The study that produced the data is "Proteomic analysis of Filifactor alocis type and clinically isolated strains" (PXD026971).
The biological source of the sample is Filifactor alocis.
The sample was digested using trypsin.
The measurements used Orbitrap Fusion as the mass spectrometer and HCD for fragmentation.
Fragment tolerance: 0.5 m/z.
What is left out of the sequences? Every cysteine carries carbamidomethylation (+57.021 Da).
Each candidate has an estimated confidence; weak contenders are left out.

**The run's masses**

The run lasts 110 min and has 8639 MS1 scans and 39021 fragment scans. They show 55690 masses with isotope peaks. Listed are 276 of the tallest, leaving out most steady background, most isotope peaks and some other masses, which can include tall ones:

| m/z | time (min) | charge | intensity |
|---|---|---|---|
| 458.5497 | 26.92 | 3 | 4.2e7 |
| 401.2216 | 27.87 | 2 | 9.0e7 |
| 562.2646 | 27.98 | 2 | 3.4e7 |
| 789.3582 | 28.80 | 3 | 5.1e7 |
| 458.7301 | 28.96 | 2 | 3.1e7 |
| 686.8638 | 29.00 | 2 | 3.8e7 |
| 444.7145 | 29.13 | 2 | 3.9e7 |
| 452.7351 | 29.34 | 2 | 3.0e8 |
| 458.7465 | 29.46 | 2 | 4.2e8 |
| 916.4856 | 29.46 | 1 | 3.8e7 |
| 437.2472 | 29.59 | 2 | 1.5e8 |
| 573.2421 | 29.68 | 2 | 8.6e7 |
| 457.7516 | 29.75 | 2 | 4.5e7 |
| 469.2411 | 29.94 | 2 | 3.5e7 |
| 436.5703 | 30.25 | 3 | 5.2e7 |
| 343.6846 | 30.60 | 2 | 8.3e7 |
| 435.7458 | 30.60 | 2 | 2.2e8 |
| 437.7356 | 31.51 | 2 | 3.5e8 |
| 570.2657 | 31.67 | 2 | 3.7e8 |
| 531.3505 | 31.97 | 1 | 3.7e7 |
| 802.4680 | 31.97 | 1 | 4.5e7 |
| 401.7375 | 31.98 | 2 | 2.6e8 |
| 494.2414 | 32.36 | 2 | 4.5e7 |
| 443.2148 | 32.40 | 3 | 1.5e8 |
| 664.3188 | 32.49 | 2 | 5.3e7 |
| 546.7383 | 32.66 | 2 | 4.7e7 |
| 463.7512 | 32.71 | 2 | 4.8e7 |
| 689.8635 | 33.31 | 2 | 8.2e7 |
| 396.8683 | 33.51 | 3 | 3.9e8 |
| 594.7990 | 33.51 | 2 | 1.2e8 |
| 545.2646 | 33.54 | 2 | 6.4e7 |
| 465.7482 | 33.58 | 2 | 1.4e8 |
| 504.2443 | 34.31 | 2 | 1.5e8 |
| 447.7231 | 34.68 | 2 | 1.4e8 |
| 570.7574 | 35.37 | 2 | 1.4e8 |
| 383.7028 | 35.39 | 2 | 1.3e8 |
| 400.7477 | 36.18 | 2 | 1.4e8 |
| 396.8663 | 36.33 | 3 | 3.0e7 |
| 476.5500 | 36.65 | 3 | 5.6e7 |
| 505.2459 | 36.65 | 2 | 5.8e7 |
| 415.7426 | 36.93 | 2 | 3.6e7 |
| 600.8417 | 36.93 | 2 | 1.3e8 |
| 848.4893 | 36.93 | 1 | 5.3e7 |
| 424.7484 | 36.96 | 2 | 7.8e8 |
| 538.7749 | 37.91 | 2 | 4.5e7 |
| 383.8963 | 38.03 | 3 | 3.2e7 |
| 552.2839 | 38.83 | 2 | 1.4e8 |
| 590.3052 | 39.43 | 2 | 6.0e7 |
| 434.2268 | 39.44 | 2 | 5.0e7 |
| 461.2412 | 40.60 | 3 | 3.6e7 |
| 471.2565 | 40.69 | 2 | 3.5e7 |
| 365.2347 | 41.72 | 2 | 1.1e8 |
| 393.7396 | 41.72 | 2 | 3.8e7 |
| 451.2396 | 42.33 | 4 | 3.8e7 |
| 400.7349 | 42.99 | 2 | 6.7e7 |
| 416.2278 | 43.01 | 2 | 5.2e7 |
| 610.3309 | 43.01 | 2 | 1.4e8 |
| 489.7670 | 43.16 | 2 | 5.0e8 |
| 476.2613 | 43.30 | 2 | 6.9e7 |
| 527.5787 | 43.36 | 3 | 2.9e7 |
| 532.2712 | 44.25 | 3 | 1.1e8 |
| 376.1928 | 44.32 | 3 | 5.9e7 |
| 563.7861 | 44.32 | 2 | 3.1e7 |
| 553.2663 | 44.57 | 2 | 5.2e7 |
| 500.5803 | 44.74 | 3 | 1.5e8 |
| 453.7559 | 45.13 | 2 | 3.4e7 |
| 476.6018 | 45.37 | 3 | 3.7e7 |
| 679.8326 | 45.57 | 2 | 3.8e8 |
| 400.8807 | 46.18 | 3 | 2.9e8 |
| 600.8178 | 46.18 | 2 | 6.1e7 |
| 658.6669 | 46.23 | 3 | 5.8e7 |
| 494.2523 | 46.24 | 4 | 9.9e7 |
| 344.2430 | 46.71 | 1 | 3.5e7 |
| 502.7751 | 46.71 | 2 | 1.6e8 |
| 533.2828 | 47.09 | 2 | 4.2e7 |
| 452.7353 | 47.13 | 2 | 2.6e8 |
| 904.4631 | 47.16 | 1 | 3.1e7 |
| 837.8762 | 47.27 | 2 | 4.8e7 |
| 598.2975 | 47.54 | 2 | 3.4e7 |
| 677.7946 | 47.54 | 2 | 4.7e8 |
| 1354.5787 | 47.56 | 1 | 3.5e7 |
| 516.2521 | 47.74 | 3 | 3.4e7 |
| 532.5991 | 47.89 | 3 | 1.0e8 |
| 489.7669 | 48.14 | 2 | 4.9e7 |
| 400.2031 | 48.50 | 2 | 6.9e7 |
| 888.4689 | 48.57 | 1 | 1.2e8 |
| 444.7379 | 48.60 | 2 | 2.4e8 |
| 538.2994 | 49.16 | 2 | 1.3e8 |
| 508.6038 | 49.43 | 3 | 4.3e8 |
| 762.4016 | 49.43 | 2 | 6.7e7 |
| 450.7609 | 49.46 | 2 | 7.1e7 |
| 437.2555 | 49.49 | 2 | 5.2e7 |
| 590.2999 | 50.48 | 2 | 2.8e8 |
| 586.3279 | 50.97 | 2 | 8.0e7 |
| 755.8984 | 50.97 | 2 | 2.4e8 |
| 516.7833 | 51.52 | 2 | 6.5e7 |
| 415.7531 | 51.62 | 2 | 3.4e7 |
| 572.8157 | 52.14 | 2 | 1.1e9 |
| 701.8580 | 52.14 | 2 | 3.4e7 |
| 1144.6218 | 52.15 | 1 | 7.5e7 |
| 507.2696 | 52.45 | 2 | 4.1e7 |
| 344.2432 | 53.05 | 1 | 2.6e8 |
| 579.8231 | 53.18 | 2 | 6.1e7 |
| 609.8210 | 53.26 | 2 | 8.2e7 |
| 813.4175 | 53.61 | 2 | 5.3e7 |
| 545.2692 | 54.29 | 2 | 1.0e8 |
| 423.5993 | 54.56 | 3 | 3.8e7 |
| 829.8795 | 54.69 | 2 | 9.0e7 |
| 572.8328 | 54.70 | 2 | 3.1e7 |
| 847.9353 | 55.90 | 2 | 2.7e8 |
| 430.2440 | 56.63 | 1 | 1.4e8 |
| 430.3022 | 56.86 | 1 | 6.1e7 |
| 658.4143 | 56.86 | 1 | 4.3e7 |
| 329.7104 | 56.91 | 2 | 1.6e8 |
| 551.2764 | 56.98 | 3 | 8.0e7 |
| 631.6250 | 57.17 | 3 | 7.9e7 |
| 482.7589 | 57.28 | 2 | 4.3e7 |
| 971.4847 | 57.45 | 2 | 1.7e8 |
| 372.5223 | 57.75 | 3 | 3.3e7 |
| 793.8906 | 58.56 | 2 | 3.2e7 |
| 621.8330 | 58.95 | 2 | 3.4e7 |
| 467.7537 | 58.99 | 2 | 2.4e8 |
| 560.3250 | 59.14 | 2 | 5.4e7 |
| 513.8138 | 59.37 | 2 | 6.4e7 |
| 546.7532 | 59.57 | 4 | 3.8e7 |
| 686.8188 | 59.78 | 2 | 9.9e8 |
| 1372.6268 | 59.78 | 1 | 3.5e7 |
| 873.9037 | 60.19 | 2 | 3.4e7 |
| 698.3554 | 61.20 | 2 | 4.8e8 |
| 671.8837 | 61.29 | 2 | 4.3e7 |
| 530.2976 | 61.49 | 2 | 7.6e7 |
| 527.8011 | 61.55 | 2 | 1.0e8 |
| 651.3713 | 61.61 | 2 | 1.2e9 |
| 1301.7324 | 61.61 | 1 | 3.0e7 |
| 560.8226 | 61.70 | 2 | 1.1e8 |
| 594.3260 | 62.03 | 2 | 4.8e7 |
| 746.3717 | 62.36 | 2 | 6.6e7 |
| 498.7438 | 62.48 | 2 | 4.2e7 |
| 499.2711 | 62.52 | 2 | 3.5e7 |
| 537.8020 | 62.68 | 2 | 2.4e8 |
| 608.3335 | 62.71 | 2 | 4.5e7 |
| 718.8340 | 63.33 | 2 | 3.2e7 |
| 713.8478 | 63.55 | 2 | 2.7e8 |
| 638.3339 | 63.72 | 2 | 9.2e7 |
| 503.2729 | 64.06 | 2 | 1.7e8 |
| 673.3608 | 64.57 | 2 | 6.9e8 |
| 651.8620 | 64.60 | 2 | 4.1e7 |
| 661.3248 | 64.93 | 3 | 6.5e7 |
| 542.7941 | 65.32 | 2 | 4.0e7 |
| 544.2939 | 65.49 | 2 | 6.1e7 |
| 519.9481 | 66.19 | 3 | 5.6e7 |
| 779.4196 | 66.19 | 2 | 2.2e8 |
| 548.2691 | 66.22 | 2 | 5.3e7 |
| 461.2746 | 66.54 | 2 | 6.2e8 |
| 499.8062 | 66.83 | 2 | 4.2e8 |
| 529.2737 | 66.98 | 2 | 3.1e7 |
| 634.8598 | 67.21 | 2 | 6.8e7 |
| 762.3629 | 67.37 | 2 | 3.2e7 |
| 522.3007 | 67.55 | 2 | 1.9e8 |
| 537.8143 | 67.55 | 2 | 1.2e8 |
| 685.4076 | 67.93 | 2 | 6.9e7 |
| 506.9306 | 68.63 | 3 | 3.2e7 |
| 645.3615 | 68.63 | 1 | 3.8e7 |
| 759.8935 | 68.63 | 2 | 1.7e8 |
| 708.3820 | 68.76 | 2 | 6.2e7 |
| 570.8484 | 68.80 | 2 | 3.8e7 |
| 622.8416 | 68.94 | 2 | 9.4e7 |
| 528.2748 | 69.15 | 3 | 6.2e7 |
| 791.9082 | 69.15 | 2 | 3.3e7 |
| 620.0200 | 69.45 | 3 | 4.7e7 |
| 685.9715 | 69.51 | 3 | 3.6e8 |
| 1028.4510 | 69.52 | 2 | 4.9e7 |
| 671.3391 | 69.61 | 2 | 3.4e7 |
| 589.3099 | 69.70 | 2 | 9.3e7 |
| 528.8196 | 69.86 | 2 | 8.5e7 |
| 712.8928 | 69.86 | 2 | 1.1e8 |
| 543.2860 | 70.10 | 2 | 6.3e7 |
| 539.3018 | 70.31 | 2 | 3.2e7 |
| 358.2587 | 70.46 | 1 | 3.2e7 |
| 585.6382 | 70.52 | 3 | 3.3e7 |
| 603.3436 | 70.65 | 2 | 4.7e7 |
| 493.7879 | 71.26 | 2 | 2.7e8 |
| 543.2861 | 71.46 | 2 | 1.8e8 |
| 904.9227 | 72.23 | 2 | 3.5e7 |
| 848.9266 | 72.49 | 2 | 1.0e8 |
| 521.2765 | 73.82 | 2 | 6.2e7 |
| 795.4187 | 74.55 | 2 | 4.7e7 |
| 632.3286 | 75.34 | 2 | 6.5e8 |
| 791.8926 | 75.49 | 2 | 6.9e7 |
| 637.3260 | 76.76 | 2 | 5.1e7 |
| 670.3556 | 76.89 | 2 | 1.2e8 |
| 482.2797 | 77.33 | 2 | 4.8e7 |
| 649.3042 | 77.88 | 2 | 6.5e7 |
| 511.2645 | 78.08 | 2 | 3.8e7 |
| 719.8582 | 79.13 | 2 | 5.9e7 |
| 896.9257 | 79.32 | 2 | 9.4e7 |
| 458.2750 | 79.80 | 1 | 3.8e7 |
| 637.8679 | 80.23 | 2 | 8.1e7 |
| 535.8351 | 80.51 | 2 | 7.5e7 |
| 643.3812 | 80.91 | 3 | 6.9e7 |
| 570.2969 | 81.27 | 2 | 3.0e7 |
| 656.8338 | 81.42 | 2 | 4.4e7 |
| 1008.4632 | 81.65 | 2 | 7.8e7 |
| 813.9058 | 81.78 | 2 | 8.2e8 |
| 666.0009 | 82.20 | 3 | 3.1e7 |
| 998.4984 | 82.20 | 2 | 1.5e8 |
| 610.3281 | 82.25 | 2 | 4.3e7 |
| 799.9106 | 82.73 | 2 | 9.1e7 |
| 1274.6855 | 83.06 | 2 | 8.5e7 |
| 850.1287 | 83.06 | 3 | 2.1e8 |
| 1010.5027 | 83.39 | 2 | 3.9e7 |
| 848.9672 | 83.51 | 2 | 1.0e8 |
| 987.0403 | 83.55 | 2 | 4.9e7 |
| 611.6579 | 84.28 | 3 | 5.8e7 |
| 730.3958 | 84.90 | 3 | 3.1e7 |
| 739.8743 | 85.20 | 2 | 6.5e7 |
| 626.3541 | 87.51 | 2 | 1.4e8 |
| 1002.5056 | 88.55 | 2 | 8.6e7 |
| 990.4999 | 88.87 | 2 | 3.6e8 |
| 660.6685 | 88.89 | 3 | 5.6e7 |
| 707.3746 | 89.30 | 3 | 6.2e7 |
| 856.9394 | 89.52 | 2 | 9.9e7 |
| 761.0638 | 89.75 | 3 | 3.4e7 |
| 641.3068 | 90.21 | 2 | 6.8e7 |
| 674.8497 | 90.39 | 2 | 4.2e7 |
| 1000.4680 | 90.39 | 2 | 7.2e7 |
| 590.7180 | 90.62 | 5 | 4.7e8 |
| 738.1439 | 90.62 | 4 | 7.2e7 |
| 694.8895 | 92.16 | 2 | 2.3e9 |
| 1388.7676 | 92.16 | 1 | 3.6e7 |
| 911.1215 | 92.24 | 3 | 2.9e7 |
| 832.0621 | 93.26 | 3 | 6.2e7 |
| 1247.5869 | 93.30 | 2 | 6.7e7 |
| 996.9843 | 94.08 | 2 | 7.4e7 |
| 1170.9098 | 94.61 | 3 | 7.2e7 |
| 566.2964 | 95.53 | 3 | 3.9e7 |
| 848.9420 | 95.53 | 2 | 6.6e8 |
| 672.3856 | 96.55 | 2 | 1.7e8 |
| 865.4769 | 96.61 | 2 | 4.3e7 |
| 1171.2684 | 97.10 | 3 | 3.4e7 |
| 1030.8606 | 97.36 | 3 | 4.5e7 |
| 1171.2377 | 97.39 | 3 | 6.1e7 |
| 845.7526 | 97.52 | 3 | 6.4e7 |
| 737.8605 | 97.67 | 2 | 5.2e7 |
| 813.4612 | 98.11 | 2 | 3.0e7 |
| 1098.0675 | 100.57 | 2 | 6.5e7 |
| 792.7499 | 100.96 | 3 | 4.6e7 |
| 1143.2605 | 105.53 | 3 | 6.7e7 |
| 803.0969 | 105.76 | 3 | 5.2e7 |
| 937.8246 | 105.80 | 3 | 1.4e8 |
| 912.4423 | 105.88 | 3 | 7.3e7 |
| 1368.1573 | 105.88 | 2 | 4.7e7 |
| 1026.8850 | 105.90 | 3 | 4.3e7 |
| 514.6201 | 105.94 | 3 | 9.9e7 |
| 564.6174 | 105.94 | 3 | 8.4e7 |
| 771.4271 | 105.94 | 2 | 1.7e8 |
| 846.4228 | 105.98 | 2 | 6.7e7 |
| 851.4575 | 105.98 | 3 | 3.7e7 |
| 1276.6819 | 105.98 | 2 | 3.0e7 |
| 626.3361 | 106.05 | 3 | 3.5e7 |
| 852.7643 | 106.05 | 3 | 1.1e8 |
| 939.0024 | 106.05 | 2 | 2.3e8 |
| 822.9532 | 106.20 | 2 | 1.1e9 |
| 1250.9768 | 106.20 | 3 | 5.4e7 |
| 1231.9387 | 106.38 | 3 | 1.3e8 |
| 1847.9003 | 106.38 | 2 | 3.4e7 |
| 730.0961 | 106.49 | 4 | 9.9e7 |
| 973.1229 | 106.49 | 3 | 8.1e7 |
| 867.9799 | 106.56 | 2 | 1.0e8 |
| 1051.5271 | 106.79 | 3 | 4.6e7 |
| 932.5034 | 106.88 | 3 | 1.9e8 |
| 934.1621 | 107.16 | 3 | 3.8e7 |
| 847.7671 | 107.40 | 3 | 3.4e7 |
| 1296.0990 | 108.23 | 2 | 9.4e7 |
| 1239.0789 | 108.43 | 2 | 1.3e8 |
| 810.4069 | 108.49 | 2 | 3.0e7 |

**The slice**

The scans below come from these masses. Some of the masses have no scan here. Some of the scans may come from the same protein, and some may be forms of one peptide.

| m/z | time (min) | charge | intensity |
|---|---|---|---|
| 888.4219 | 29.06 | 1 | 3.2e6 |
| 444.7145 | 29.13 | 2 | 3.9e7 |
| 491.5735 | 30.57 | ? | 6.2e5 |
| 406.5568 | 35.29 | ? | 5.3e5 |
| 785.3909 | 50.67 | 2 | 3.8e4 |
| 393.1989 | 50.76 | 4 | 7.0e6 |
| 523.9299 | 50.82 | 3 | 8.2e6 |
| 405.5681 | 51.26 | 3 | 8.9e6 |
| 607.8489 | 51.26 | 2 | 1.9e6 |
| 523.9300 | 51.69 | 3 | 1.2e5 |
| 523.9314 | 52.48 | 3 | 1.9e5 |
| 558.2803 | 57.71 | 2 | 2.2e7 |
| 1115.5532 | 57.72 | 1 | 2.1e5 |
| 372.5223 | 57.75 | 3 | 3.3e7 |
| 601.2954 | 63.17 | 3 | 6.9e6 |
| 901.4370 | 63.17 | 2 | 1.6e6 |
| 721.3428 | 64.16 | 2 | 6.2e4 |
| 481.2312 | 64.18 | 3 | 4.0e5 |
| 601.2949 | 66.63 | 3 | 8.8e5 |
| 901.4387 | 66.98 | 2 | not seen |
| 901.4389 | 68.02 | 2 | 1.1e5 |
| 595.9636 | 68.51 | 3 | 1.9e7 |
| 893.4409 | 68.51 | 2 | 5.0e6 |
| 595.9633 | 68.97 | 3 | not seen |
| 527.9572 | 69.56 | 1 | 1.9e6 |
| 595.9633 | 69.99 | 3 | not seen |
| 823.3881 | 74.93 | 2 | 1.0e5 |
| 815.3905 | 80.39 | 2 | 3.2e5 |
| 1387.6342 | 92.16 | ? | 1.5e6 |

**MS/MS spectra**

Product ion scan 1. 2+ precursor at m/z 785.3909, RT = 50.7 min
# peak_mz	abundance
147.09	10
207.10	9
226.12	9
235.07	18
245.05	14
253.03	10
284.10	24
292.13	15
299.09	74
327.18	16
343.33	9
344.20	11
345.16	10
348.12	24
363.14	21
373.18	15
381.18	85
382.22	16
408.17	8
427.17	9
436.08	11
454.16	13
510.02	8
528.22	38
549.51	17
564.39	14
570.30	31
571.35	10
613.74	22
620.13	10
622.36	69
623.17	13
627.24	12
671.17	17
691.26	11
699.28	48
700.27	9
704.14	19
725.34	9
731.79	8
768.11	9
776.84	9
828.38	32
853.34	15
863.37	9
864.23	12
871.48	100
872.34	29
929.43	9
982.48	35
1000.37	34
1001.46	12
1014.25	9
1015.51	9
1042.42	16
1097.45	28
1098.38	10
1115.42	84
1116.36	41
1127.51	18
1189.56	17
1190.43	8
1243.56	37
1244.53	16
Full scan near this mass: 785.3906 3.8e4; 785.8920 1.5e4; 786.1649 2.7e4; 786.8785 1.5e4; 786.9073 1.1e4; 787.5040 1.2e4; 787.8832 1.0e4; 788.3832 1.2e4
Peptide candidates:
- YYKDEPFVFPHK (99%)
Source protein: N-acetyl-gamma-glutamyl-phosphate reductase (argC, D6GTX7)
Peak labels: 147.09 is y1 | 284.10 is y2 | 299.09 is a2 | 327.18 is b2 | 363.14 is y3-H2O | 381.18 is y3 | 382.22 is y3 M+1 | 427.17 is a3 | 528.22 is y4 | 570.30 is b4 | 571.35 is b4 M+1 | 622.36 is y10++ | 627.24 is y5 | 671.17 is a5 | 699.28 is b5 | 700.27 is b5 M+1 | 871.48 is y7 | 872.34 is y7 M+1 | 1000.37 is y8 | 1001.46 is y8 M+1 | 1042.42 is b8 | 1097.45 is y9-H2O | 1098.38 is y9-H2O M+1 | 1115.42 is y9 | 1116.36 is y9 M+1 | 1189.56 is b9 | 1190.43 is b9 M+1 | 1243.56 is y10 | 1244.53 is y10 M+1

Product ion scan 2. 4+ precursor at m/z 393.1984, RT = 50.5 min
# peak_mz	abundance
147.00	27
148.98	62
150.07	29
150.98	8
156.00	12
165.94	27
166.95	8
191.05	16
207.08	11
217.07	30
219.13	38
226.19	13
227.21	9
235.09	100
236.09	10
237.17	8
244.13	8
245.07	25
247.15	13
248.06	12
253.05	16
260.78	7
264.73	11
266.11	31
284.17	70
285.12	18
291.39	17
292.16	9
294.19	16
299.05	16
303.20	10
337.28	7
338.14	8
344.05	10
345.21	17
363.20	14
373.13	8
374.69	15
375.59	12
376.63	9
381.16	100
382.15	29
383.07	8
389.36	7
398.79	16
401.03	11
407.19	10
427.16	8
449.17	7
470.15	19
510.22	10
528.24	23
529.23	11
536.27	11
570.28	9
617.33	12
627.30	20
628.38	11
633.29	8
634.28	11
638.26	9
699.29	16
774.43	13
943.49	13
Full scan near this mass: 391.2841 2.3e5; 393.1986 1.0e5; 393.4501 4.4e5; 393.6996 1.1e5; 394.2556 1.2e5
The same neutral mass as scan 1, in a different charge state and at about the same time. The peaks in common include scan 1's b4, b5, y1, y2, y3, y4 and y5.
Peptide candidates:
- YYKDEPFVFPHK (99%)
Source protein: N-acetyl-gamma-glutamyl-phosphate reductase (argC, D6GTX7)
Peak labels: 147.00 is y1 | 191.05 is y3++ | 264.73 is y4++ | 266.11 is y2-H2O | 284.17 is y2 | 299.05 is a2 | 363.20 is y3-H2O | 381.16 is y3 | 382.15 is y3 M+1 | 398.79 is b6++ | 510.22 is y4-H2O | 528.24 is y4 | 529.23 is y4 M+1 | 570.28 is b4 | 627.30 is y5 | 699.29 is b5 | 774.43 is y6 | 943.49 is b7

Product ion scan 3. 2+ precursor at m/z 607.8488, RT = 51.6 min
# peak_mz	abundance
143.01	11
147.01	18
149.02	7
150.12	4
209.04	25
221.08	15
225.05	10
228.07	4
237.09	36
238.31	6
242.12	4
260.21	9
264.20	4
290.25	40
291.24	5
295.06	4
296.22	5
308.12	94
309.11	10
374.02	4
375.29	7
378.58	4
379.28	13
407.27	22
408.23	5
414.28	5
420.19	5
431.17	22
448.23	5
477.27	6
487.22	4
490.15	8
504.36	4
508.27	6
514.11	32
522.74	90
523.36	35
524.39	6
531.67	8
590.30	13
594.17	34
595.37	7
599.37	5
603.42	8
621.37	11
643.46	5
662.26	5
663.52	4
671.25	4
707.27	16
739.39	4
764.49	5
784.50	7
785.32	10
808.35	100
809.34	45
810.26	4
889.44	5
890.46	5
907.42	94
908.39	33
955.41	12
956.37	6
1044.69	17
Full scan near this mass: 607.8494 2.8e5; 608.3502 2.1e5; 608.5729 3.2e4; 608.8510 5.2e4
Peptide candidates:
- GIHVTIYGNLK (99%)
Source protein: N-acetyl-gamma-glutamyl-phosphate reductase (argC, D6GTX7)
Peak labels: 143.01 is a2 | 147.01 is y1 | 242.12 is y2-H2O | 260.21 is y2 | 308.12 is b3 | 374.02 is y3 | 379.28 is a4 | 407.27 is b4 | 408.23 is b4 M+1 | 431.17 is y4 | 490.15 is b5-H2O | 508.27 is b5 | 522.74 is y9++ | 594.17 is y5 | 603.42 is b6-H2O | 621.37 is b6 | 707.27 is y6 | 784.50 is b7 | 808.35 is y7 | 809.34 is y7 M+1 | 889.44 is y8-H2O | 907.42 is y8 | 908.39 is y8 M+1 | 955.41 is b9 | 956.37 is b9 M+1 | 1044.69 is y9

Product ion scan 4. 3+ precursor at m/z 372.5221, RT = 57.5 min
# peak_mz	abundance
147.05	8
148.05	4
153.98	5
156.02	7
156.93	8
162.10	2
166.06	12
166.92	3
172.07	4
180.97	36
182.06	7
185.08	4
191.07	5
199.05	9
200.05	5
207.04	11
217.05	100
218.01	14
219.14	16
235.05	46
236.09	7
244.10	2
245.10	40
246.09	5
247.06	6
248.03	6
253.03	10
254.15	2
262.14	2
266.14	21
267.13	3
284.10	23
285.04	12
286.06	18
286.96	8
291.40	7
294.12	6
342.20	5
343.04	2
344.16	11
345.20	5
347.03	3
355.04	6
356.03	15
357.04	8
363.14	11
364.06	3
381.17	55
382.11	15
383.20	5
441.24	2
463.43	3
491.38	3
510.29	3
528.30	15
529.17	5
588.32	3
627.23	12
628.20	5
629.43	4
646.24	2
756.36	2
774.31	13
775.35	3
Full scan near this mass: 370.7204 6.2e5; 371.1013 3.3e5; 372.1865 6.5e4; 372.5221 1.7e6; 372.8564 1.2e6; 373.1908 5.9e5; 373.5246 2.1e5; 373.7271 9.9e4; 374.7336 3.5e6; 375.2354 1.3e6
Against scan 2, this peptide measures about 454.22 Da lighter. The peaks in common include that scan's y1, y2, y3, y4, y5 and y6.
Peptide candidates:
- DEPFVFPHK (99%)
Source protein: N-acetyl-gamma-glutamyl-phosphate reductase (argC, D6GTX7)
Peak labels: 147.05 is y1 | 217.05 is a2 | 245.10 is b2 or b4++ | 266.14 is y2-H2O | 284.10 is y2 | 342.20 is b3 | 363.14 is y3-H2O | 364.06 is y3-H2O M+1 | 381.17 is y3 | 382.11 is y3 M+1 | 528.30 is y4 | 529.17 is y4 M+1 | 588.32 is b5 | 627.23 is y5 | 628.20 is y5 M+1 | 774.31 is y6 | 775.35 is y6 M+1

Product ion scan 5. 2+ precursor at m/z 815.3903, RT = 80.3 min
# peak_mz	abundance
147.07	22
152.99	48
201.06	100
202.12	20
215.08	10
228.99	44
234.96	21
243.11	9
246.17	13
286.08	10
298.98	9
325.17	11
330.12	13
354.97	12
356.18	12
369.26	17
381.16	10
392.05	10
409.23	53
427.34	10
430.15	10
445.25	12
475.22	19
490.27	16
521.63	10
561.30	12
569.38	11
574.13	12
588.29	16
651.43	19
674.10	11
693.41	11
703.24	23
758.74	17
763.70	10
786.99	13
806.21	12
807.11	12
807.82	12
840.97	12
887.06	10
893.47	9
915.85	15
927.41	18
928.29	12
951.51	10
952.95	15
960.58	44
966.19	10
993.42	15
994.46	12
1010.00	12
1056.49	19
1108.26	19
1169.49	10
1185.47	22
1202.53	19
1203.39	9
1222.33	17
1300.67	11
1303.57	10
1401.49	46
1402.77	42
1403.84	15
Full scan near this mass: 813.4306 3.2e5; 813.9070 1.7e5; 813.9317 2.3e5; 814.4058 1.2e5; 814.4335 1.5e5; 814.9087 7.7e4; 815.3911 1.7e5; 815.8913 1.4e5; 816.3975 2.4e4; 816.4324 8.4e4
Peptide candidates:
- PMTDEEIYELYVK (99%)
Source protein: N-acetyl-gamma-glutamyl-phosphate reductase (argC, D6GTX7)
Peak labels: 147.07 is y1 | 201.06 is a2 | 228.99 is b2 | 246.17 is y2 | 330.12 is b3 | 392.05 is y3-NH3 | 409.23 is y3 | 445.25 is b4 | 574.13 is b5 | 651.43 is y5 | 703.24 is b6 | 806.21 is p-H2O++ | 927.41 is y7 | 928.29 is y7 M+1 | 1056.49 is y8 | 1108.26 is b9 | 1185.47 is y9 | 1300.67 is y10 | 1401.49 is y11

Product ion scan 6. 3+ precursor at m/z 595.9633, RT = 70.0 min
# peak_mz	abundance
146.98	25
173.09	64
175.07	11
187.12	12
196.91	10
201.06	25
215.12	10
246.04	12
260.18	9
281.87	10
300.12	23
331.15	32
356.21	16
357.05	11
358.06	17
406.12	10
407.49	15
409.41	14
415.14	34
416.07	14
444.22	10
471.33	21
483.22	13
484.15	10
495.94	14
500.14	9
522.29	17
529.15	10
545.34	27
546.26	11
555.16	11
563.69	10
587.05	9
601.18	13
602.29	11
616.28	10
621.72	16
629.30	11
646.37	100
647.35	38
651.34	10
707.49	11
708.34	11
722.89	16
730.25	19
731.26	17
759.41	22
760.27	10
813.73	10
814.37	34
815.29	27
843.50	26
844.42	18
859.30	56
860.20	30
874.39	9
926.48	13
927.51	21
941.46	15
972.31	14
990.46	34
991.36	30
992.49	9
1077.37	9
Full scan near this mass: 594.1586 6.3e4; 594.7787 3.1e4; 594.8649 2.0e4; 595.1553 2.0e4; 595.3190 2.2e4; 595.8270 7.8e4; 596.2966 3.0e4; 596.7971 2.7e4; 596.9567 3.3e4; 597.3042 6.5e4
Compared with scan 5, the neutral mass is about 156.10 Da heavier. Recurring here: scan 5's y1, y2, y5 and y7. Moved by the same mass: that scan's b4 to 601.18 (b5 here), b5 to 730.25 (b6 here), b6 to 859.30 (b7 here).
Peptide candidates:
- RPMTDEEIYELYVK (99%)
Source protein: N-acetyl-gamma-glutamyl-phosphate reductase (argC, D6GTX7)
Peak labels: 146.98 is y1 | 246.04 is y2 | 522.29 is y4 | 601.18 is b5 | 651.34 is y5 | 730.25 is b6 | 814.37 is y6 | 859.30 is b7 | 860.20 is b7 M+1 | 927.51 is y7 | 972.31 is b8

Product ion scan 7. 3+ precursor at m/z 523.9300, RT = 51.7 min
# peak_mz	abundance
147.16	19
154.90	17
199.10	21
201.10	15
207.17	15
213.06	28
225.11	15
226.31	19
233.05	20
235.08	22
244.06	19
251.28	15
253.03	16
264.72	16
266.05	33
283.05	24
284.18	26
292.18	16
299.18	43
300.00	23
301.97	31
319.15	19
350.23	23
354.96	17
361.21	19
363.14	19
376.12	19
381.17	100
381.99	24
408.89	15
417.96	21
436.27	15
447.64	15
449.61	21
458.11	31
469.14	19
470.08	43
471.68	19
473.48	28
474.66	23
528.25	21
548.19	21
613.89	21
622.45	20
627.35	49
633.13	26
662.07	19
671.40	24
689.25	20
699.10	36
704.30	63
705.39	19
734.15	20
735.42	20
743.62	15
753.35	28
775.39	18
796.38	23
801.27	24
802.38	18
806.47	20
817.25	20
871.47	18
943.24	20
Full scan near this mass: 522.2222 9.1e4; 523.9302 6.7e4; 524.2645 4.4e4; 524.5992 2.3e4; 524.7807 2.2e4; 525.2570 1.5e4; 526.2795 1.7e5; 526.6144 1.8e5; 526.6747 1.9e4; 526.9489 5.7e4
Same neutral mass as scan 1, at another charge. The peaks in common include that scan's y1, y2, y3, y4, y5, y7 and y10++.
Peptide candidates:
- YYKDEPFVFPHK (99%)
Source protein: N-acetyl-gamma-glutamyl-phosphate reductase (argC, D6GTX7)
Peak labels: 147.16 is y1 | 266.05 is y2-H2O | 284.18 is y2 | 299.18 is a2 | 350.23 is b5++ | 381.17 is y3 | 381.99 is y3 M+1 | 436.27 is y7++ | 528.25 is y4 | 622.45 is y10++ | 627.35 is y5 | 704.30 is y11++ | 796.38 is b6 | 871.47 is y7

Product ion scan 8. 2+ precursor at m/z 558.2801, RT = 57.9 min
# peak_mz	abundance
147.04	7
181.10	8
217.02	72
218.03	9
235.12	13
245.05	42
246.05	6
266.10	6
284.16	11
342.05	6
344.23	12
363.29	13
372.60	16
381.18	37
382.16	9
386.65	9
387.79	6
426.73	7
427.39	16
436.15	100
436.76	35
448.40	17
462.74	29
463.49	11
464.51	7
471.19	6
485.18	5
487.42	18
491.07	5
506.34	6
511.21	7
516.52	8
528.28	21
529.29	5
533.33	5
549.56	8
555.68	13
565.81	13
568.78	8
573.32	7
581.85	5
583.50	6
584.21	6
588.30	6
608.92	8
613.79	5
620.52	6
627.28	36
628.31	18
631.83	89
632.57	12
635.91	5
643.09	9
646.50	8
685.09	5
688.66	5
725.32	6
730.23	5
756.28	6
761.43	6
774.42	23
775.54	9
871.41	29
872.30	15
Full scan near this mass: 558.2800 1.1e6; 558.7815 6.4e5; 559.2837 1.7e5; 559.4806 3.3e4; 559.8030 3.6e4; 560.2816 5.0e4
The same neutral mass as scan 4, in a different charge state and at about the same time. Recurring here: that scan's b3, b5, y1, y2, y3, y4, y5 and y6.
Peptide candidates:
- DEPFVFPHK (99%)
Source protein: N-acetyl-gamma-glutamyl-phosphate reductase (argC, D6GTX7)
Peak labels: 147.04 is y1 | 217.02 is a2 | 245.05 is b2 | 266.10 is y2-H2O | 284.16 is y2 | 342.05 is b3 | 363.29 is y3-H2O | 381.18 is y3 | 382.16 is y3 M+1 | 436.15 is y7++ | 471.19 is b4-H2O | 511.21 is y4-NH3 | 528.28 is y4 | 529.29 is y4 M+1 | 549.56 is p-H2O++ | 588.30 is b5 | 627.28 is y5 | 628.31 is y5 M+1 | 774.42 is y6 | 775.54 is y6 M+1 | 871.41 is y7 | 872.30 is y7 M+1

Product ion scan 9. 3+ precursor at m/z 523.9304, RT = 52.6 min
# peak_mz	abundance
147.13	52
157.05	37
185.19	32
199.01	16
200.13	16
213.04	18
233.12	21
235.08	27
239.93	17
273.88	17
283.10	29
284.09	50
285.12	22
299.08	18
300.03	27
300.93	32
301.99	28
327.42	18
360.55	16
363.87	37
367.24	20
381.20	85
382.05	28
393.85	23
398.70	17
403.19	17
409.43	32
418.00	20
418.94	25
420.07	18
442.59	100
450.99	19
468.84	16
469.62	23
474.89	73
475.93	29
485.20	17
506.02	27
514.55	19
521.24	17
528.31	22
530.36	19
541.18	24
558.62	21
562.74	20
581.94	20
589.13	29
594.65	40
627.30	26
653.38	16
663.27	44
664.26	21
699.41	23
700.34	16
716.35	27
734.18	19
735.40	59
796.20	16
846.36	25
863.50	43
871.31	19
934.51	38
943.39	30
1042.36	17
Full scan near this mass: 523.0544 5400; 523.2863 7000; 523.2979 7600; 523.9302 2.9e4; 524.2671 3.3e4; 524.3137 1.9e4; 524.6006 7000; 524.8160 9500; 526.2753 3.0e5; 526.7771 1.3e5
The same precursor as scan 7. The peaks in common include that scan's b6, y1, y2, y3, y4, y5 and y7.
Peptide candidates:
- YYKDEPFVFPHK (99%)
Source protein: N-acetyl-gamma-glutamyl-phosphate reductase (argC, D6GTX7)
Peak labels: 147.13 is y1 | 284.09 is y2 | 299.08 is a2 | 381.20 is y3 | 382.05 is y3 M+1 | 398.70 is b6++ | 528.31 is y4 | 558.62 is y9++ | 627.30 is y5 | 699.41 is b5 | 796.20 is b6 | 871.31 is y7 | 943.39 is b7 | 1042.36 is b8

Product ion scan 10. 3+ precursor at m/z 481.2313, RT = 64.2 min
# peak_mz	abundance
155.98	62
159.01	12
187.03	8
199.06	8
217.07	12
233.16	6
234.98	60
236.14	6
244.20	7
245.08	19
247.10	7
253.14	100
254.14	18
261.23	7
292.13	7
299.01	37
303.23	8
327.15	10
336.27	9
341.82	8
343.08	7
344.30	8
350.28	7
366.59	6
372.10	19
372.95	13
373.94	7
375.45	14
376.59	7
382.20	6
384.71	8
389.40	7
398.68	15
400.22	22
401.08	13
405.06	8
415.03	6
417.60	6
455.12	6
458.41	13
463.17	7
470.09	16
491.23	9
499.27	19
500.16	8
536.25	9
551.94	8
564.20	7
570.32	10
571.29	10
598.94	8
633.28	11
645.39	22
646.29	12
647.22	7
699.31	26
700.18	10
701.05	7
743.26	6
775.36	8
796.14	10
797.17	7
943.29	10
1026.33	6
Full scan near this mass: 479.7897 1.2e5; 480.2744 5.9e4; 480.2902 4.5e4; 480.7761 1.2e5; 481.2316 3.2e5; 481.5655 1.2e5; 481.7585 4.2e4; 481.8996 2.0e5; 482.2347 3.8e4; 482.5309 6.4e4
Compared with scan 2, this peptide measures about 128.09 Da lighter. Recurring here: that scan's b4, b5, b6++ and b7. Shifted by that mass: scan 2's y2 to 155.98 (y1 here), y3 to 253.14 (y2 here), y4 to 400.22 (y3 here), y5 to 499.27 (y4 here).
Peptide candidates:
- YYKDEPFVFPH (99%)
Source protein: N-acetyl-gamma-glutamyl-phosphate reductase (argC, D6GTX7)
Peak labels: 155.98 is y1 | 234.98 is y2-H2O | 253.14 is y2 | 299.01 is a2 | 327.15 is b2 | 350.28 is b5++ | 372.10 is y6++ | 382.20 is y3-H2O | 398.68 is b6++ | 400.22 is y3 | 455.12 is b3 | 463.17 is b7-H2O++ | 499.27 is y4 | 500.16 is y4 M+1 | 570.32 is b4 | 699.31 is b5 | 700.18 is b5 M+1 | 743.26 is y6 | 943.29 is b7

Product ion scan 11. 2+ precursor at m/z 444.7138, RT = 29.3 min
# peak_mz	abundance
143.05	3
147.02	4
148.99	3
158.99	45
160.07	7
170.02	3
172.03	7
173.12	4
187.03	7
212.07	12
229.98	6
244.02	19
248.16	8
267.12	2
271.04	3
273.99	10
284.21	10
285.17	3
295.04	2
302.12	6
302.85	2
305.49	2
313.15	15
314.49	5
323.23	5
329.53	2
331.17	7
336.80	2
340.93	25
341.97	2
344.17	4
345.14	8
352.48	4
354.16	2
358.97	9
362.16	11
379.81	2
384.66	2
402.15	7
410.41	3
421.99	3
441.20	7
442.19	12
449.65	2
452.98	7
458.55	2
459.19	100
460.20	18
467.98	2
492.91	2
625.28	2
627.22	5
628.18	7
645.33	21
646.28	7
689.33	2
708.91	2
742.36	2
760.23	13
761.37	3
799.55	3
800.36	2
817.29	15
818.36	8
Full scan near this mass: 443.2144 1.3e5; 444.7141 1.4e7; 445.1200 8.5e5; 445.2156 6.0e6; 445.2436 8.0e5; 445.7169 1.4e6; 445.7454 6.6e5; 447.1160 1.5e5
Peptide candidates:
- AGDWPNTK (99%)
Source protein: N-acetyl-gamma-glutamyl-phosphate reductase (argC, D6GTX7)
Peak labels: 147.02 is y1 | 158.99 is imm W | 244.02 is b3 | 248.16 is y2 | 344.17 is y3-H2O | 345.14 is y3-NH3 | 362.16 is y3 | 402.15 is a4 | 441.20 is y4-H2O | 442.19 is y4-NH3 | 459.19 is y4 | 460.20 is y4 M+1 | 627.22 is y5-H2O | 645.33 is y5 | 646.28 is y5 M+1 | 760.23 is y6 | 761.37 is y6 M+1 | 817.29 is y7 | 818.36 is y7 M+1

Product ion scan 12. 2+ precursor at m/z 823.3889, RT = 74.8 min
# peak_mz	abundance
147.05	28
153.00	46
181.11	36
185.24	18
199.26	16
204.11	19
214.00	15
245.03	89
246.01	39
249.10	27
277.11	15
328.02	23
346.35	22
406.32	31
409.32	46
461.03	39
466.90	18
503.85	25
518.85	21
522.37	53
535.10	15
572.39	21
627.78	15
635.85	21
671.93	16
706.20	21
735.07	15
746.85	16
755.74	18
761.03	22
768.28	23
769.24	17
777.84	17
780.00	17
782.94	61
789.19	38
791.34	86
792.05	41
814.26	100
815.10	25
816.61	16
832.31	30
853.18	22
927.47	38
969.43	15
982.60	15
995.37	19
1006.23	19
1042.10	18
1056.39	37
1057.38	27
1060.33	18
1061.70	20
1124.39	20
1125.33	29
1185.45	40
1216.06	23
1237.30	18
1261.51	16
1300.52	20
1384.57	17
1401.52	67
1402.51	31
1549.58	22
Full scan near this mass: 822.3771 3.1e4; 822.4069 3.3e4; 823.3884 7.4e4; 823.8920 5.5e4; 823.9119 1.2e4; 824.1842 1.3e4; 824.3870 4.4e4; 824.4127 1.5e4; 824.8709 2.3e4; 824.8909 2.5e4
Against scan 5, the neutral mass is about 16.00 Da heavier. The peaks in common include that scan's y1, y3, y7, y8, y9, y10 and y11. Shifted by that mass: that scan's b2 to 245.03, b4 to 461.03, b9 to 1124.39.
Peptide candidates:
- PM[Oxidation]TDEEIYELYVK (98%)
Source protein: N-acetyl-gamma-glutamyl-phosphate reductase (argC, D6GTX7)
Peak labels: 147.05 is y1 | 245.03 is b2 | 328.02 is b3-H2O | 409.32 is y3 | 461.03 is b4 | 522.37 is y4 | 832.31 is b7 | 927.47 is y7 | 995.37 is b8 | 1056.39 is y8 | 1057.38 is y8 M+1 | 1124.39 is b9 | 1185.45 is y9 | 1237.30 is b10 | 1300.52 is y10 | 1384.57 is y11-NH3 | 1401.52 is y11 | 1402.51 is y11 M+1

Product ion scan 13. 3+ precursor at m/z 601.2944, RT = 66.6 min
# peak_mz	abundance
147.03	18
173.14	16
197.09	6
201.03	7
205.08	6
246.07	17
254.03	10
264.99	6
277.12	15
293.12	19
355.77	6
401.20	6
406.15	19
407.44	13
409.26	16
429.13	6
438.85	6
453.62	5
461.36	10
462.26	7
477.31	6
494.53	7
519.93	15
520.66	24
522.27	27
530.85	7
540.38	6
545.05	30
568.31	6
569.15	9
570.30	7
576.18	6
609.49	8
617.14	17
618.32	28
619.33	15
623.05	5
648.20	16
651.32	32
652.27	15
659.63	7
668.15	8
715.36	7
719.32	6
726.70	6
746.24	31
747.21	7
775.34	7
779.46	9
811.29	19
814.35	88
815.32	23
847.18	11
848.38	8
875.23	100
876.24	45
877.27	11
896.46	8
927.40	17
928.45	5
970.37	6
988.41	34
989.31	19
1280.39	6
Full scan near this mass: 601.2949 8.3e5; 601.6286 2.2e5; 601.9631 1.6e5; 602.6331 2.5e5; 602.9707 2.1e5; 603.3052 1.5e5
Against scan 6, this peptide measures about 15.99 Da heavier. Recurring here: scan 6's y1, y2, y4, y5, y6 and y7. Shifted by that mass: that scan's b5 to 617.14, b6 to 746.24, b7 to 875.23, b8 to 988.41.
Peptide candidates:
- RPM[Oxidation]TDEEIYELYVK (99%)
Source protein: N-acetyl-gamma-glutamyl-phosphate reductase (argC, D6GTX7)
Peak labels: 147.03 is y1 | 201.03 is b3++ | 205.08 is y3++ | 246.07 is y2 | 254.03 is b2 | 401.20 is b3 | 409.26 is y3 | 429.13 is b7-H2O++ | 494.53 is b8++ | 519.93 is y8-H2O++ | 522.27 is y4 | 576.18 is b9++ | 617.14 is b5 | 651.32 is y5 | 652.27 is y5 M+1 | 746.24 is b6 | 747.21 is b6 M+1 | 814.35 is y6 | 815.32 is y6 M+1 | 875.23 is b7 | 876.24 is b7 M+1 | 927.40 is y7 | 928.45 is y7 M+1 | 970.37 is b8-H2O | 988.41 is b8 | 989.31 is b8 M+1 | 1280.39 is b10

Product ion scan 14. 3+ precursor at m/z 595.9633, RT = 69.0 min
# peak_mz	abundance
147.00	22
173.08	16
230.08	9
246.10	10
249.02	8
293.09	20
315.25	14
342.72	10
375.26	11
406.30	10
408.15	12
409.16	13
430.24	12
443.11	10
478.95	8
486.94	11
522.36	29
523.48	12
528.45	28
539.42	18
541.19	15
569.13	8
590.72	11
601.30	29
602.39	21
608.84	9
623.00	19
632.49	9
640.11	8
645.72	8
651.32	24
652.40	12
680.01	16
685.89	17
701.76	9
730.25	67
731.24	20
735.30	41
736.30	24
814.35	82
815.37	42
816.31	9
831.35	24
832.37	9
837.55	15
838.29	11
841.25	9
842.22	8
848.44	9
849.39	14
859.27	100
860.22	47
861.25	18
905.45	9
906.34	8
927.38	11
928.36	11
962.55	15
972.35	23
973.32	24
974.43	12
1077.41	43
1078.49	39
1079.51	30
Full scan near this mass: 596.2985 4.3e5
Same precursor as scan 6. The peaks in common include that scan's b7, b8, y1, y2, y4, y5, y6 and y7.
Peptide candidates:
- RPMTDEEIYELYVK (99%)
Source protein: N-acetyl-gamma-glutamyl-phosphate reductase (argC, D6GTX7)
Peak labels: 147.00 is y1 | 246.10 is y2 | 409.16 is y3 | 430.24 is b7++ | 486.94 is b8++ | 522.36 is y4 | 523.48 is y4 M+1 | 601.30 is b5 | 651.32 is y5 | 652.40 is y5 M+1 | 701.76 is y11++ | 730.25 is b6 | 731.24 is b6 M+1 | 814.35 is y6 | 841.25 is b7-H2O | 859.27 is b7 | 860.22 is b7 M+1 | 927.38 is y7 | 972.35 is b8

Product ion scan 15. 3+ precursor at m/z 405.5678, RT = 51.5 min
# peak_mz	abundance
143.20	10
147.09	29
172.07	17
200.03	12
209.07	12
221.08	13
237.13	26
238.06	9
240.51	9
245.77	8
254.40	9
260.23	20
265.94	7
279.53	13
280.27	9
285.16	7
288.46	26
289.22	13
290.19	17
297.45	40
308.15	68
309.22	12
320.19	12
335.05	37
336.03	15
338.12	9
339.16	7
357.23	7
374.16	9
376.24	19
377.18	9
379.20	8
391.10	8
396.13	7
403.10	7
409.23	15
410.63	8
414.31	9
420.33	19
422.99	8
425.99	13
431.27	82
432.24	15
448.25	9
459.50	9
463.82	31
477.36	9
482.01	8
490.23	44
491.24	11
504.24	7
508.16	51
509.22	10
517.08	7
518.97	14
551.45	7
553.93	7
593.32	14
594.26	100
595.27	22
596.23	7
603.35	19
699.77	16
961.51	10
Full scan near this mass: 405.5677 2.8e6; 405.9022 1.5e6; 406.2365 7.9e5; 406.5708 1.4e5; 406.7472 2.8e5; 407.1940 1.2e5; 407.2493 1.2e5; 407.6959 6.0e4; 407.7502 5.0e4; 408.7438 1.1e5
The same neutral mass as scan 3, at another charge and at about the same time. The peaks in common include that scan's b3, b5, y1, y2, y3, y4 and y5.
Peptide candidates:
- GIHVTIYGNLK (99%)
Source protein: N-acetyl-gamma-glutamyl-phosphate reductase (argC, D6GTX7)
Peak labels: 143.20 is a2 | 147.09 is y1 | 245.77 is b5-H2O++ | 260.23 is y2 | 290.19 is b3-H2O | 297.45 is y5++ | 308.15 is b3 | 357.23 is y3-NH3 | 374.16 is y3 | 379.20 is a4 | 431.27 is y4 | 432.24 is y4 M+1 | 490.23 is b5-H2O | 491.24 is b5-H2O M+1 | 508.16 is b5 | 509.22 is b5 M+1 | 594.26 is y5 | 595.27 is y5 M+1 | 603.35 is b6-H2O

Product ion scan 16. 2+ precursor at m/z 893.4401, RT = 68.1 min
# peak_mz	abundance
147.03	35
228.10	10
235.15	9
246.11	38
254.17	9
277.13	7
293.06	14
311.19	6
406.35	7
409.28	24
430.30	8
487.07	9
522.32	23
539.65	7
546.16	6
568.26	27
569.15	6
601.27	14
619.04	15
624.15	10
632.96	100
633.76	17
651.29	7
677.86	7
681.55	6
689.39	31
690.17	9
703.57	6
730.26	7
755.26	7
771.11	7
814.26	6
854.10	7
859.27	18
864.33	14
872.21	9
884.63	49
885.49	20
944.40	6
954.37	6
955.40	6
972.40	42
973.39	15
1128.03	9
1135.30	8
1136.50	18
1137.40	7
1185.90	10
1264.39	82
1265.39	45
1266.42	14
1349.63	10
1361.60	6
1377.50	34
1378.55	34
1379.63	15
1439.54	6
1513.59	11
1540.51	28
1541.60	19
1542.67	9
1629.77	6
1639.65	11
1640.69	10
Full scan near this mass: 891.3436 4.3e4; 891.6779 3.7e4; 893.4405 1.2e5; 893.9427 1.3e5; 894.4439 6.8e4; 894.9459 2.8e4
Same neutral mass as scan 6, at another charge, but 2 min earlier. Recurring here: that scan's b6, b7, b8, y1, y2, y4, y5 and y6.
Peptide candidates:
- RPMTDEEIYELYVK (99%)
Source protein: N-acetyl-gamma-glutamyl-phosphate reductase (argC, D6GTX7)
Peak labels: 147.03 is y1 | 228.10 is y2-H2O | 246.11 is y2 | 254.17 is b2 | 409.28 is y3 | 430.30 is b7++ | 522.32 is y4 | 568.26 is b9++ | 601.27 is b5 | 632.96 is b10++ | 651.29 is y5 | 689.39 is b11++ | 730.26 is b6 | 814.26 is y6 | 859.27 is b7 | 884.63 is p-H2O++ | 944.40 is a8 | 954.37 is b8-H2O | 955.40 is b8-NH3 | 972.40 is b8 | 973.39 is b8 M+1 | 1135.30 is b9 | 1264.39 is b10 | 1265.39 is b10 M+1 | 1349.63 is a11 | 1377.50 is b11 | 1378.55 is b11 M+1 | 1540.51 is b12 | 1541.60 is b12 M+1 | 1629.77 is y13 | 1639.65 is b13 | 1640.69 is b13 M+1

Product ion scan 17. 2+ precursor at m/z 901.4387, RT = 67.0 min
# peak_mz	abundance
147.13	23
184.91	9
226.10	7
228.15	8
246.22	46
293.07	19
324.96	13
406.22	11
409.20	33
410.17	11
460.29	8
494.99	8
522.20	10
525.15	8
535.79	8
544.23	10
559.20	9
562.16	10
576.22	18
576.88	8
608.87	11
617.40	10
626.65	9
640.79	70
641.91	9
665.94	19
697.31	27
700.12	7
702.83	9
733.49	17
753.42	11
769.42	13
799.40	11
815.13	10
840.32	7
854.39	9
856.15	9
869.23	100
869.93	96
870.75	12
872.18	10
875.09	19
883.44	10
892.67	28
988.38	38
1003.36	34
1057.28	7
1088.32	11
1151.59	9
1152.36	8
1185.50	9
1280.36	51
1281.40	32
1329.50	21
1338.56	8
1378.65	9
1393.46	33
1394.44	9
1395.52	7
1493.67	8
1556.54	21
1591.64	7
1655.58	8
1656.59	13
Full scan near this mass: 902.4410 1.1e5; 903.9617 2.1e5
The same neutral mass as scan 13, at another charge and at about the same time. Shared peaks include scan 13's b7, b8, b9++, b10, y1, y2, y3 and y4.
Peptide candidates:
- RPM[Oxidation]TDEEIYELYVK (99%)
Source protein: N-acetyl-gamma-glutamyl-phosphate reductase (argC, D6GTX7)
Peak labels: 147.13 is y1 | 226.10 is a2 | 228.15 is y2-H2O | 246.22 is y2 | 409.20 is y3 | 410.17 is y3 M+1 | 522.20 is y4 | 576.22 is b9++ | 617.40 is b5 | 640.79 is b10++ | 697.31 is b11++ | 875.09 is b7 | 892.67 is p-H2O++ | 988.38 is b8 | 1151.59 is b9 | 1185.50 is y9 | 1280.36 is b10 | 1281.40 is b10 M+1 | 1393.46 is b11 | 1394.44 is b11 M+1 | 1556.54 is b12 | 1655.58 is b13

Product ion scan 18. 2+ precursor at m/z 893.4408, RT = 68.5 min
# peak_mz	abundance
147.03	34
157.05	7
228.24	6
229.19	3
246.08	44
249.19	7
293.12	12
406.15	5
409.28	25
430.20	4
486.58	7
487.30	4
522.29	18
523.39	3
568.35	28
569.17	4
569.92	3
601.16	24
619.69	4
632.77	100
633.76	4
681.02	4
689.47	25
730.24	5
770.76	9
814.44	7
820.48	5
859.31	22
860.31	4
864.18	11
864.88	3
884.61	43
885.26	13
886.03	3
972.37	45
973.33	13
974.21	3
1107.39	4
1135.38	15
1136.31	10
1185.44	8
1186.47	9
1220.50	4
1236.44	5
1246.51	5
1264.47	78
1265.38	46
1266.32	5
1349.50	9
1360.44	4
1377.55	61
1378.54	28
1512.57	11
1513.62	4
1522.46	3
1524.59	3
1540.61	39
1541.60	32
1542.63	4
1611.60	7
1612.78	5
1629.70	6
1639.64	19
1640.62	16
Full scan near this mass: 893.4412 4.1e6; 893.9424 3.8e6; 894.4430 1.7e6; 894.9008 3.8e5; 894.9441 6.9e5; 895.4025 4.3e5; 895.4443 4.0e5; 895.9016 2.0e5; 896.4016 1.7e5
Same neutral mass as scan 6, at another charge. Recurring here: scan 6's b5, b6, b7, b8, y1, y2, y4 and y6.
Peptide candidates:
- RPMTDEEIYELYVK (99%)
Source protein: N-acetyl-gamma-glutamyl-phosphate reductase (argC, D6GTX7)
Peak labels: 147.03 is y1 | 228.24 is y2-H2O | 246.08 is y2 | 409.28 is y3 | 430.20 is b7++ | 522.29 is y4 | 523.39 is y4 M+1 | 568.35 is b9++ | 601.16 is b5 | 632.77 is b10++ | 689.47 is b11++ | 730.24 is b6 | 770.76 is b12++ | 814.44 is y6 | 859.31 is b7 | 860.31 is b7 M+1 | 884.61 is p-H2O++ | 885.26 is p-NH3++ | 972.37 is b8 | 973.33 is b8 M+1 | 1107.39 is a9 | 1135.38 is b9 | 1136.31 is b9 M+1 | 1185.44 is y9 | 1236.44 is a10 | 1246.51 is b10-H2O | 1264.47 is b10 | 1265.38 is b10 M+1 | 1349.50 is a11 | 1360.44 is b11-NH3 | 1377.55 is b11 | 1378.54 is b11 M+1 | 1512.57 is a12 | 1540.61 is b12 | 1541.60 is b12 M+1 | 1629.70 is y13 | 1639.64 is b13 | 1640.62 is b13 M+1

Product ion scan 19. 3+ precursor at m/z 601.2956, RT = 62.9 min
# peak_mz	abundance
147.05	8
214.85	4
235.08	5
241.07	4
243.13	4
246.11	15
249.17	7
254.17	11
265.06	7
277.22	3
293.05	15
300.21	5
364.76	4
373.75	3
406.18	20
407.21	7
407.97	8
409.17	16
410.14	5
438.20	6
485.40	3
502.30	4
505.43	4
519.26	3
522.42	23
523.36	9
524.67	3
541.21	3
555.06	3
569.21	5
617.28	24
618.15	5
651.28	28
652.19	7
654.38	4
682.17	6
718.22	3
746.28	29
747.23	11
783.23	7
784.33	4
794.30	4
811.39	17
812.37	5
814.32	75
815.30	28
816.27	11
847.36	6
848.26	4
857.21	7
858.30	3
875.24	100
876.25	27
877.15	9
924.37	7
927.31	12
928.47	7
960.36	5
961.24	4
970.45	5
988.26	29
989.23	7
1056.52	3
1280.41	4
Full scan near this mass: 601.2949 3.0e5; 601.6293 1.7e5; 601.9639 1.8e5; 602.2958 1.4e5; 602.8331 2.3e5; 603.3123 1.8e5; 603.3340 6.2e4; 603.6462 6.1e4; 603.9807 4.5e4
Same neutral mass as scan 17, in a different charge state, but 4 min earlier. Recurring here: scan 17's b5, b7, b8, b10, y1, y2, y3 and y4.
Peptide candidates:
- RPM[Oxidation]TDEEIYELYVK (99%)
Source protein: N-acetyl-gamma-glutamyl-phosphate reductase (argC, D6GTX7)
Peak labels: 147.05 is y1 | 246.11 is y2 | 254.17 is b2 | 373.75 is b6++ | 409.17 is y3 | 410.14 is y3 M+1 | 438.20 is b7++ | 502.30 is b4 | 522.42 is y4 | 523.36 is y4 M+1 | 617.28 is b5 | 618.15 is b5 M+1 | 651.28 is y5 | 652.19 is y5 M+1 | 718.22 is a6 | 746.28 is b6 | 747.23 is b6 M+1 | 814.32 is y6 | 815.30 is y6 M+1 | 875.24 is b7 | 876.25 is b7 M+1 | 927.31 is y7 | 928.47 is y7 M+1 | 970.45 is b8-H2O | 988.26 is b8 | 989.23 is b8 M+1 | 1056.52 is y8 | 1280.41 is b10

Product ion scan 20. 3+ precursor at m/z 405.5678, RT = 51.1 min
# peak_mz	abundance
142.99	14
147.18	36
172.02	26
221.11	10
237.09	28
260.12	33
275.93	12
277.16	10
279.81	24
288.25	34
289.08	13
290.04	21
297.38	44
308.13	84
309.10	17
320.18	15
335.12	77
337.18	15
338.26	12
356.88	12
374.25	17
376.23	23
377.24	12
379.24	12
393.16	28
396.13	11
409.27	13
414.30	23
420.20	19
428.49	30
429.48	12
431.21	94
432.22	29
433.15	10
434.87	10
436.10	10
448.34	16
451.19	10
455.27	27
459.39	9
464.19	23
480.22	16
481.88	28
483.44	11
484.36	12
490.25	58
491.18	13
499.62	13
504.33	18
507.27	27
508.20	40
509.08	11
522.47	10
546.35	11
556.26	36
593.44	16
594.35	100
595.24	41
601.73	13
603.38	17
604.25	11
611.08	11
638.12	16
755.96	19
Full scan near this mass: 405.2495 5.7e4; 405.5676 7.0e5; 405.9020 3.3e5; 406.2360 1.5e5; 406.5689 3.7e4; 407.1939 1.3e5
Same precursor as scan 15 and at about the same time. The peaks in common include that scan's b3, b5, y1, y2, y3, y4, y5 and y5++.
Peptide candidates:
- GIHVTIYGNLK (99%)
Source protein: N-acetyl-gamma-glutamyl-phosphate reductase (argC, D6GTX7)
Peak labels: 147.18 is y1 | 260.12 is y2 | 297.38 is y5++ | 308.13 is b3 | 374.25 is y3 | 379.24 is a4 | 431.21 is y4 | 432.22 is y4 M+1 | 490.25 is b5-H2O | 491.18 is b5-H2O M+1 | 508.20 is b5 | 509.08 is b5 M+1 | 594.35 is y5 | 595.24 is y5 M+1

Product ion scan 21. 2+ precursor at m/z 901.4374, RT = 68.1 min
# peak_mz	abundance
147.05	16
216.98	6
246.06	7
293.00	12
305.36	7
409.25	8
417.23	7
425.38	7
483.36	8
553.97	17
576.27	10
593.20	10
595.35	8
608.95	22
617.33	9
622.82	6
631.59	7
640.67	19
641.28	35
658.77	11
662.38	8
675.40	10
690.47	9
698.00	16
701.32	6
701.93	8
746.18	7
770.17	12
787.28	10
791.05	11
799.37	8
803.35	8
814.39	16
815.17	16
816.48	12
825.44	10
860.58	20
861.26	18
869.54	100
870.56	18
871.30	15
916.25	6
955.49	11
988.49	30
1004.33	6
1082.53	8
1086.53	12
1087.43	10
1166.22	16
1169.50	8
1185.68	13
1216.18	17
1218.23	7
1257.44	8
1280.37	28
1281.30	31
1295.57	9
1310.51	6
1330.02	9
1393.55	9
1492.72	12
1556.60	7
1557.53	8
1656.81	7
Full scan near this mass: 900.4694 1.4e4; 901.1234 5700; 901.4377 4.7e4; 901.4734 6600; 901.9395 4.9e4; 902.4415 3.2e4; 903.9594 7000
The same neutral mass as scan 13, at another charge. Shared peaks include scan 13's b6, b8, b9++, b10, y1, y2, y3 and y6.
Peptide candidates:
- RPM[Oxidation]TDEEIYELYVK (99%)
Source protein: N-acetyl-gamma-glutamyl-phosphate reductase (argC, D6GTX7)
Peak labels: 147.05 is y1 | 246.06 is y2 | 409.25 is y3 | 576.27 is b9++ | 593.20 is y9++ | 617.33 is b5 | 701.32 is y11++ | 746.18 is b6 | 814.39 is y6 | 988.49 is b8 | 1185.68 is y9 | 1280.37 is b10 | 1393.55 is b11 | 1556.60 is b12

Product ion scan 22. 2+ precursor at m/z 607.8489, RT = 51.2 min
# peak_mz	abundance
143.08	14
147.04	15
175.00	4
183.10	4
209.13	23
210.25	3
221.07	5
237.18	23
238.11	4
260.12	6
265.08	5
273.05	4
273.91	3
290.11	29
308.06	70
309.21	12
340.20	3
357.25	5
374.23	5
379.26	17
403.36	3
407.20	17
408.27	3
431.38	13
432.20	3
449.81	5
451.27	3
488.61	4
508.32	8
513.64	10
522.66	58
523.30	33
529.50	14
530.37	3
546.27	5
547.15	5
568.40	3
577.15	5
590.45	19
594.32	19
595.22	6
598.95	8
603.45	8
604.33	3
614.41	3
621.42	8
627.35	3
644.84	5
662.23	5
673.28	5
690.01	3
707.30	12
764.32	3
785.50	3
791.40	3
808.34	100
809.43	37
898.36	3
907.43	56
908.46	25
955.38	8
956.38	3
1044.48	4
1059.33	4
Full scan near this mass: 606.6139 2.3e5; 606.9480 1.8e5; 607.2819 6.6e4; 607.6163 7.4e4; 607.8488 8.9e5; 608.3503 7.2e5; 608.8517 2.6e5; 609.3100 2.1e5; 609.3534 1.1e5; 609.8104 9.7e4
The same precursor as scan 3 and at about the same time. Recurring here: scan 3's y3, y4, y5, y6, y7, y8, y9 and y9++.
Peptide candidates:
- GIHVTIYGNLK (99%)
Source protein: N-acetyl-gamma-glutamyl-phosphate reductase (argC, D6GTX7)
Peak labels: 143.08 is a2 | 147.04 is y1 | 260.12 is y2 | 290.11 is b3-H2O | 308.06 is b3 | 374.23 is y3 | 379.26 is a4 | 407.20 is b4 | 408.27 is b4 M+1 | 431.38 is y4 | 432.20 is y4 M+1 | 508.32 is b5 | 522.66 is y9++ | 577.15 is y5-NH3 | 594.32 is y5 | 595.22 is y5 M+1 | 598.95 is p-H2O++ | 621.42 is b6 | 707.30 is y6 | 791.40 is y7-NH3 | 808.34 is y7 | 809.43 is y7 M+1 | 907.43 is y8 | 908.46 is y8 M+1 | 955.38 is b9 | 956.38 is b9 M+1 | 1044.48 is y9

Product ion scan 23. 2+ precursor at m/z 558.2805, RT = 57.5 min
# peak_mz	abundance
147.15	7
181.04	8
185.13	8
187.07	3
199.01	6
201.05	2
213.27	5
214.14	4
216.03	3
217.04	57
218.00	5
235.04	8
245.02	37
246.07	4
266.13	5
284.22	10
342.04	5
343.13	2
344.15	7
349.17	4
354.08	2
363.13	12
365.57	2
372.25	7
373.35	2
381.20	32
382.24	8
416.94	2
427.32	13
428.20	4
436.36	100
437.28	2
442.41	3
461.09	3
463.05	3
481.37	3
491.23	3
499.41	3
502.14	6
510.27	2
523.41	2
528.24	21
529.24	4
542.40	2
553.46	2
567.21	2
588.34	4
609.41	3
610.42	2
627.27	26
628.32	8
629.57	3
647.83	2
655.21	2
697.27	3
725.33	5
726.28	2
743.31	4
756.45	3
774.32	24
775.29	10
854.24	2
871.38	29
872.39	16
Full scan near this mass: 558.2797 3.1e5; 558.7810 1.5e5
The same precursor as scan 8 and at about the same time. Shared peaks include that scan's y1, y2, y3, y4, y5, y6, y7 and y7++.
Peptide candidates:
- DEPFVFPHK (99%)
Source protein: N-acetyl-gamma-glutamyl-phosphate reductase (argC, D6GTX7)
Peak labels: 147.15 is y1 | 217.04 is a2 | 245.02 is b2 | 266.13 is y2-H2O | 284.22 is y2 | 342.04 is b3 | 363.13 is y3-H2O | 381.20 is y3 | 382.24 is y3 M+1 | 436.36 is y7++ | 510.27 is y4-H2O | 528.24 is y4 | 529.24 is y4 M+1 | 588.34 is b5 | 627.27 is y5 | 628.32 is y5 M+1 | 774.32 is y6 | 775.29 is y6 M+1 | 871.38 is y7 | 872.39 is y7 M+1

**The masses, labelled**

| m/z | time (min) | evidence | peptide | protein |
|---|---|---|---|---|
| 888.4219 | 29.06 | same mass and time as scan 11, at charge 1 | AGDWPNTK | argC |
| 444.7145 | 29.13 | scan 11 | AGDWPNTK | argC |
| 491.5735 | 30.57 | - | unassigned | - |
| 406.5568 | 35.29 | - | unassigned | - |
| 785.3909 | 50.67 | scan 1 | YYKDEPFVFPHK | argC |
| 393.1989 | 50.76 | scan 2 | YYKDEPFVFPHK | argC |
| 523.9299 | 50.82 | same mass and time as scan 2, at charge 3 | YYKDEPFVFPHK | argC |
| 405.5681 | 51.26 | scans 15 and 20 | GIHVTIYGNLK | argC |
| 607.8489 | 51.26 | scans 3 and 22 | GIHVTIYGNLK | argC |
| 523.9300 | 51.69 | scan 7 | YYKDEPFVFPHK | argC |
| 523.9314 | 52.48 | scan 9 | YYKDEPFVFPHK | argC |
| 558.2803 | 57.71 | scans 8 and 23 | DEPFVFPHK | argC |
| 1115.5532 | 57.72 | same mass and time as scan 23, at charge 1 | DEPFVFPHK | argC |
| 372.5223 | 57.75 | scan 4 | DEPFVFPHK | argC |
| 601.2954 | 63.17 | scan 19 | RPM[Oxidation]TDEEIYELYVK | argC |
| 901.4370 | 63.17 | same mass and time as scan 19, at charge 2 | RPM[Oxidation]TDEEIYELYVK | argC |
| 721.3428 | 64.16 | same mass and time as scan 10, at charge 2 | YYKDEPFVFPH | argC |
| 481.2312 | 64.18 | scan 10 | YYKDEPFVFPH | argC |
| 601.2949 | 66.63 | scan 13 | RPM[Oxidation]TDEEIYELYVK | argC |
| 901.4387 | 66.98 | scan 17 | RPM[Oxidation]TDEEIYELYVK | argC |
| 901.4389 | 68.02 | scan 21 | RPM[Oxidation]TDEEIYELYVK | argC |
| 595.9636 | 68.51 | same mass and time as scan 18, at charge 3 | RPMTDEEIYELYVK | argC |
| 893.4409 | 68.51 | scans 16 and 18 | RPMTDEEIYELYVK | argC |
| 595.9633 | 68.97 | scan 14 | RPMTDEEIYELYVK | argC |
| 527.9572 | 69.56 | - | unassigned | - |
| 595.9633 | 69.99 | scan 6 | RPMTDEEIYELYVK | argC |
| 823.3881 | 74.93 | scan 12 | PM[Oxidation]TDEEIYELYVK | argC |
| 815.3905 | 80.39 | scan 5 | PMTDEEIYELYVK | argC |
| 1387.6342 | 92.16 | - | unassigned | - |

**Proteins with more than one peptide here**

- Scans 1, 2, 3, 4, 5, 6, 7, 8, 9, 10, 11, 12, 13, 14, 15, 16, 17, 18, 19, 20, 21, 22 and 23: 7 peptides of N-acetyl-gamma-glutamyl-phosphate reductase (argC, D6GTX7). These scans cover residues 244-288 of its 349 residues.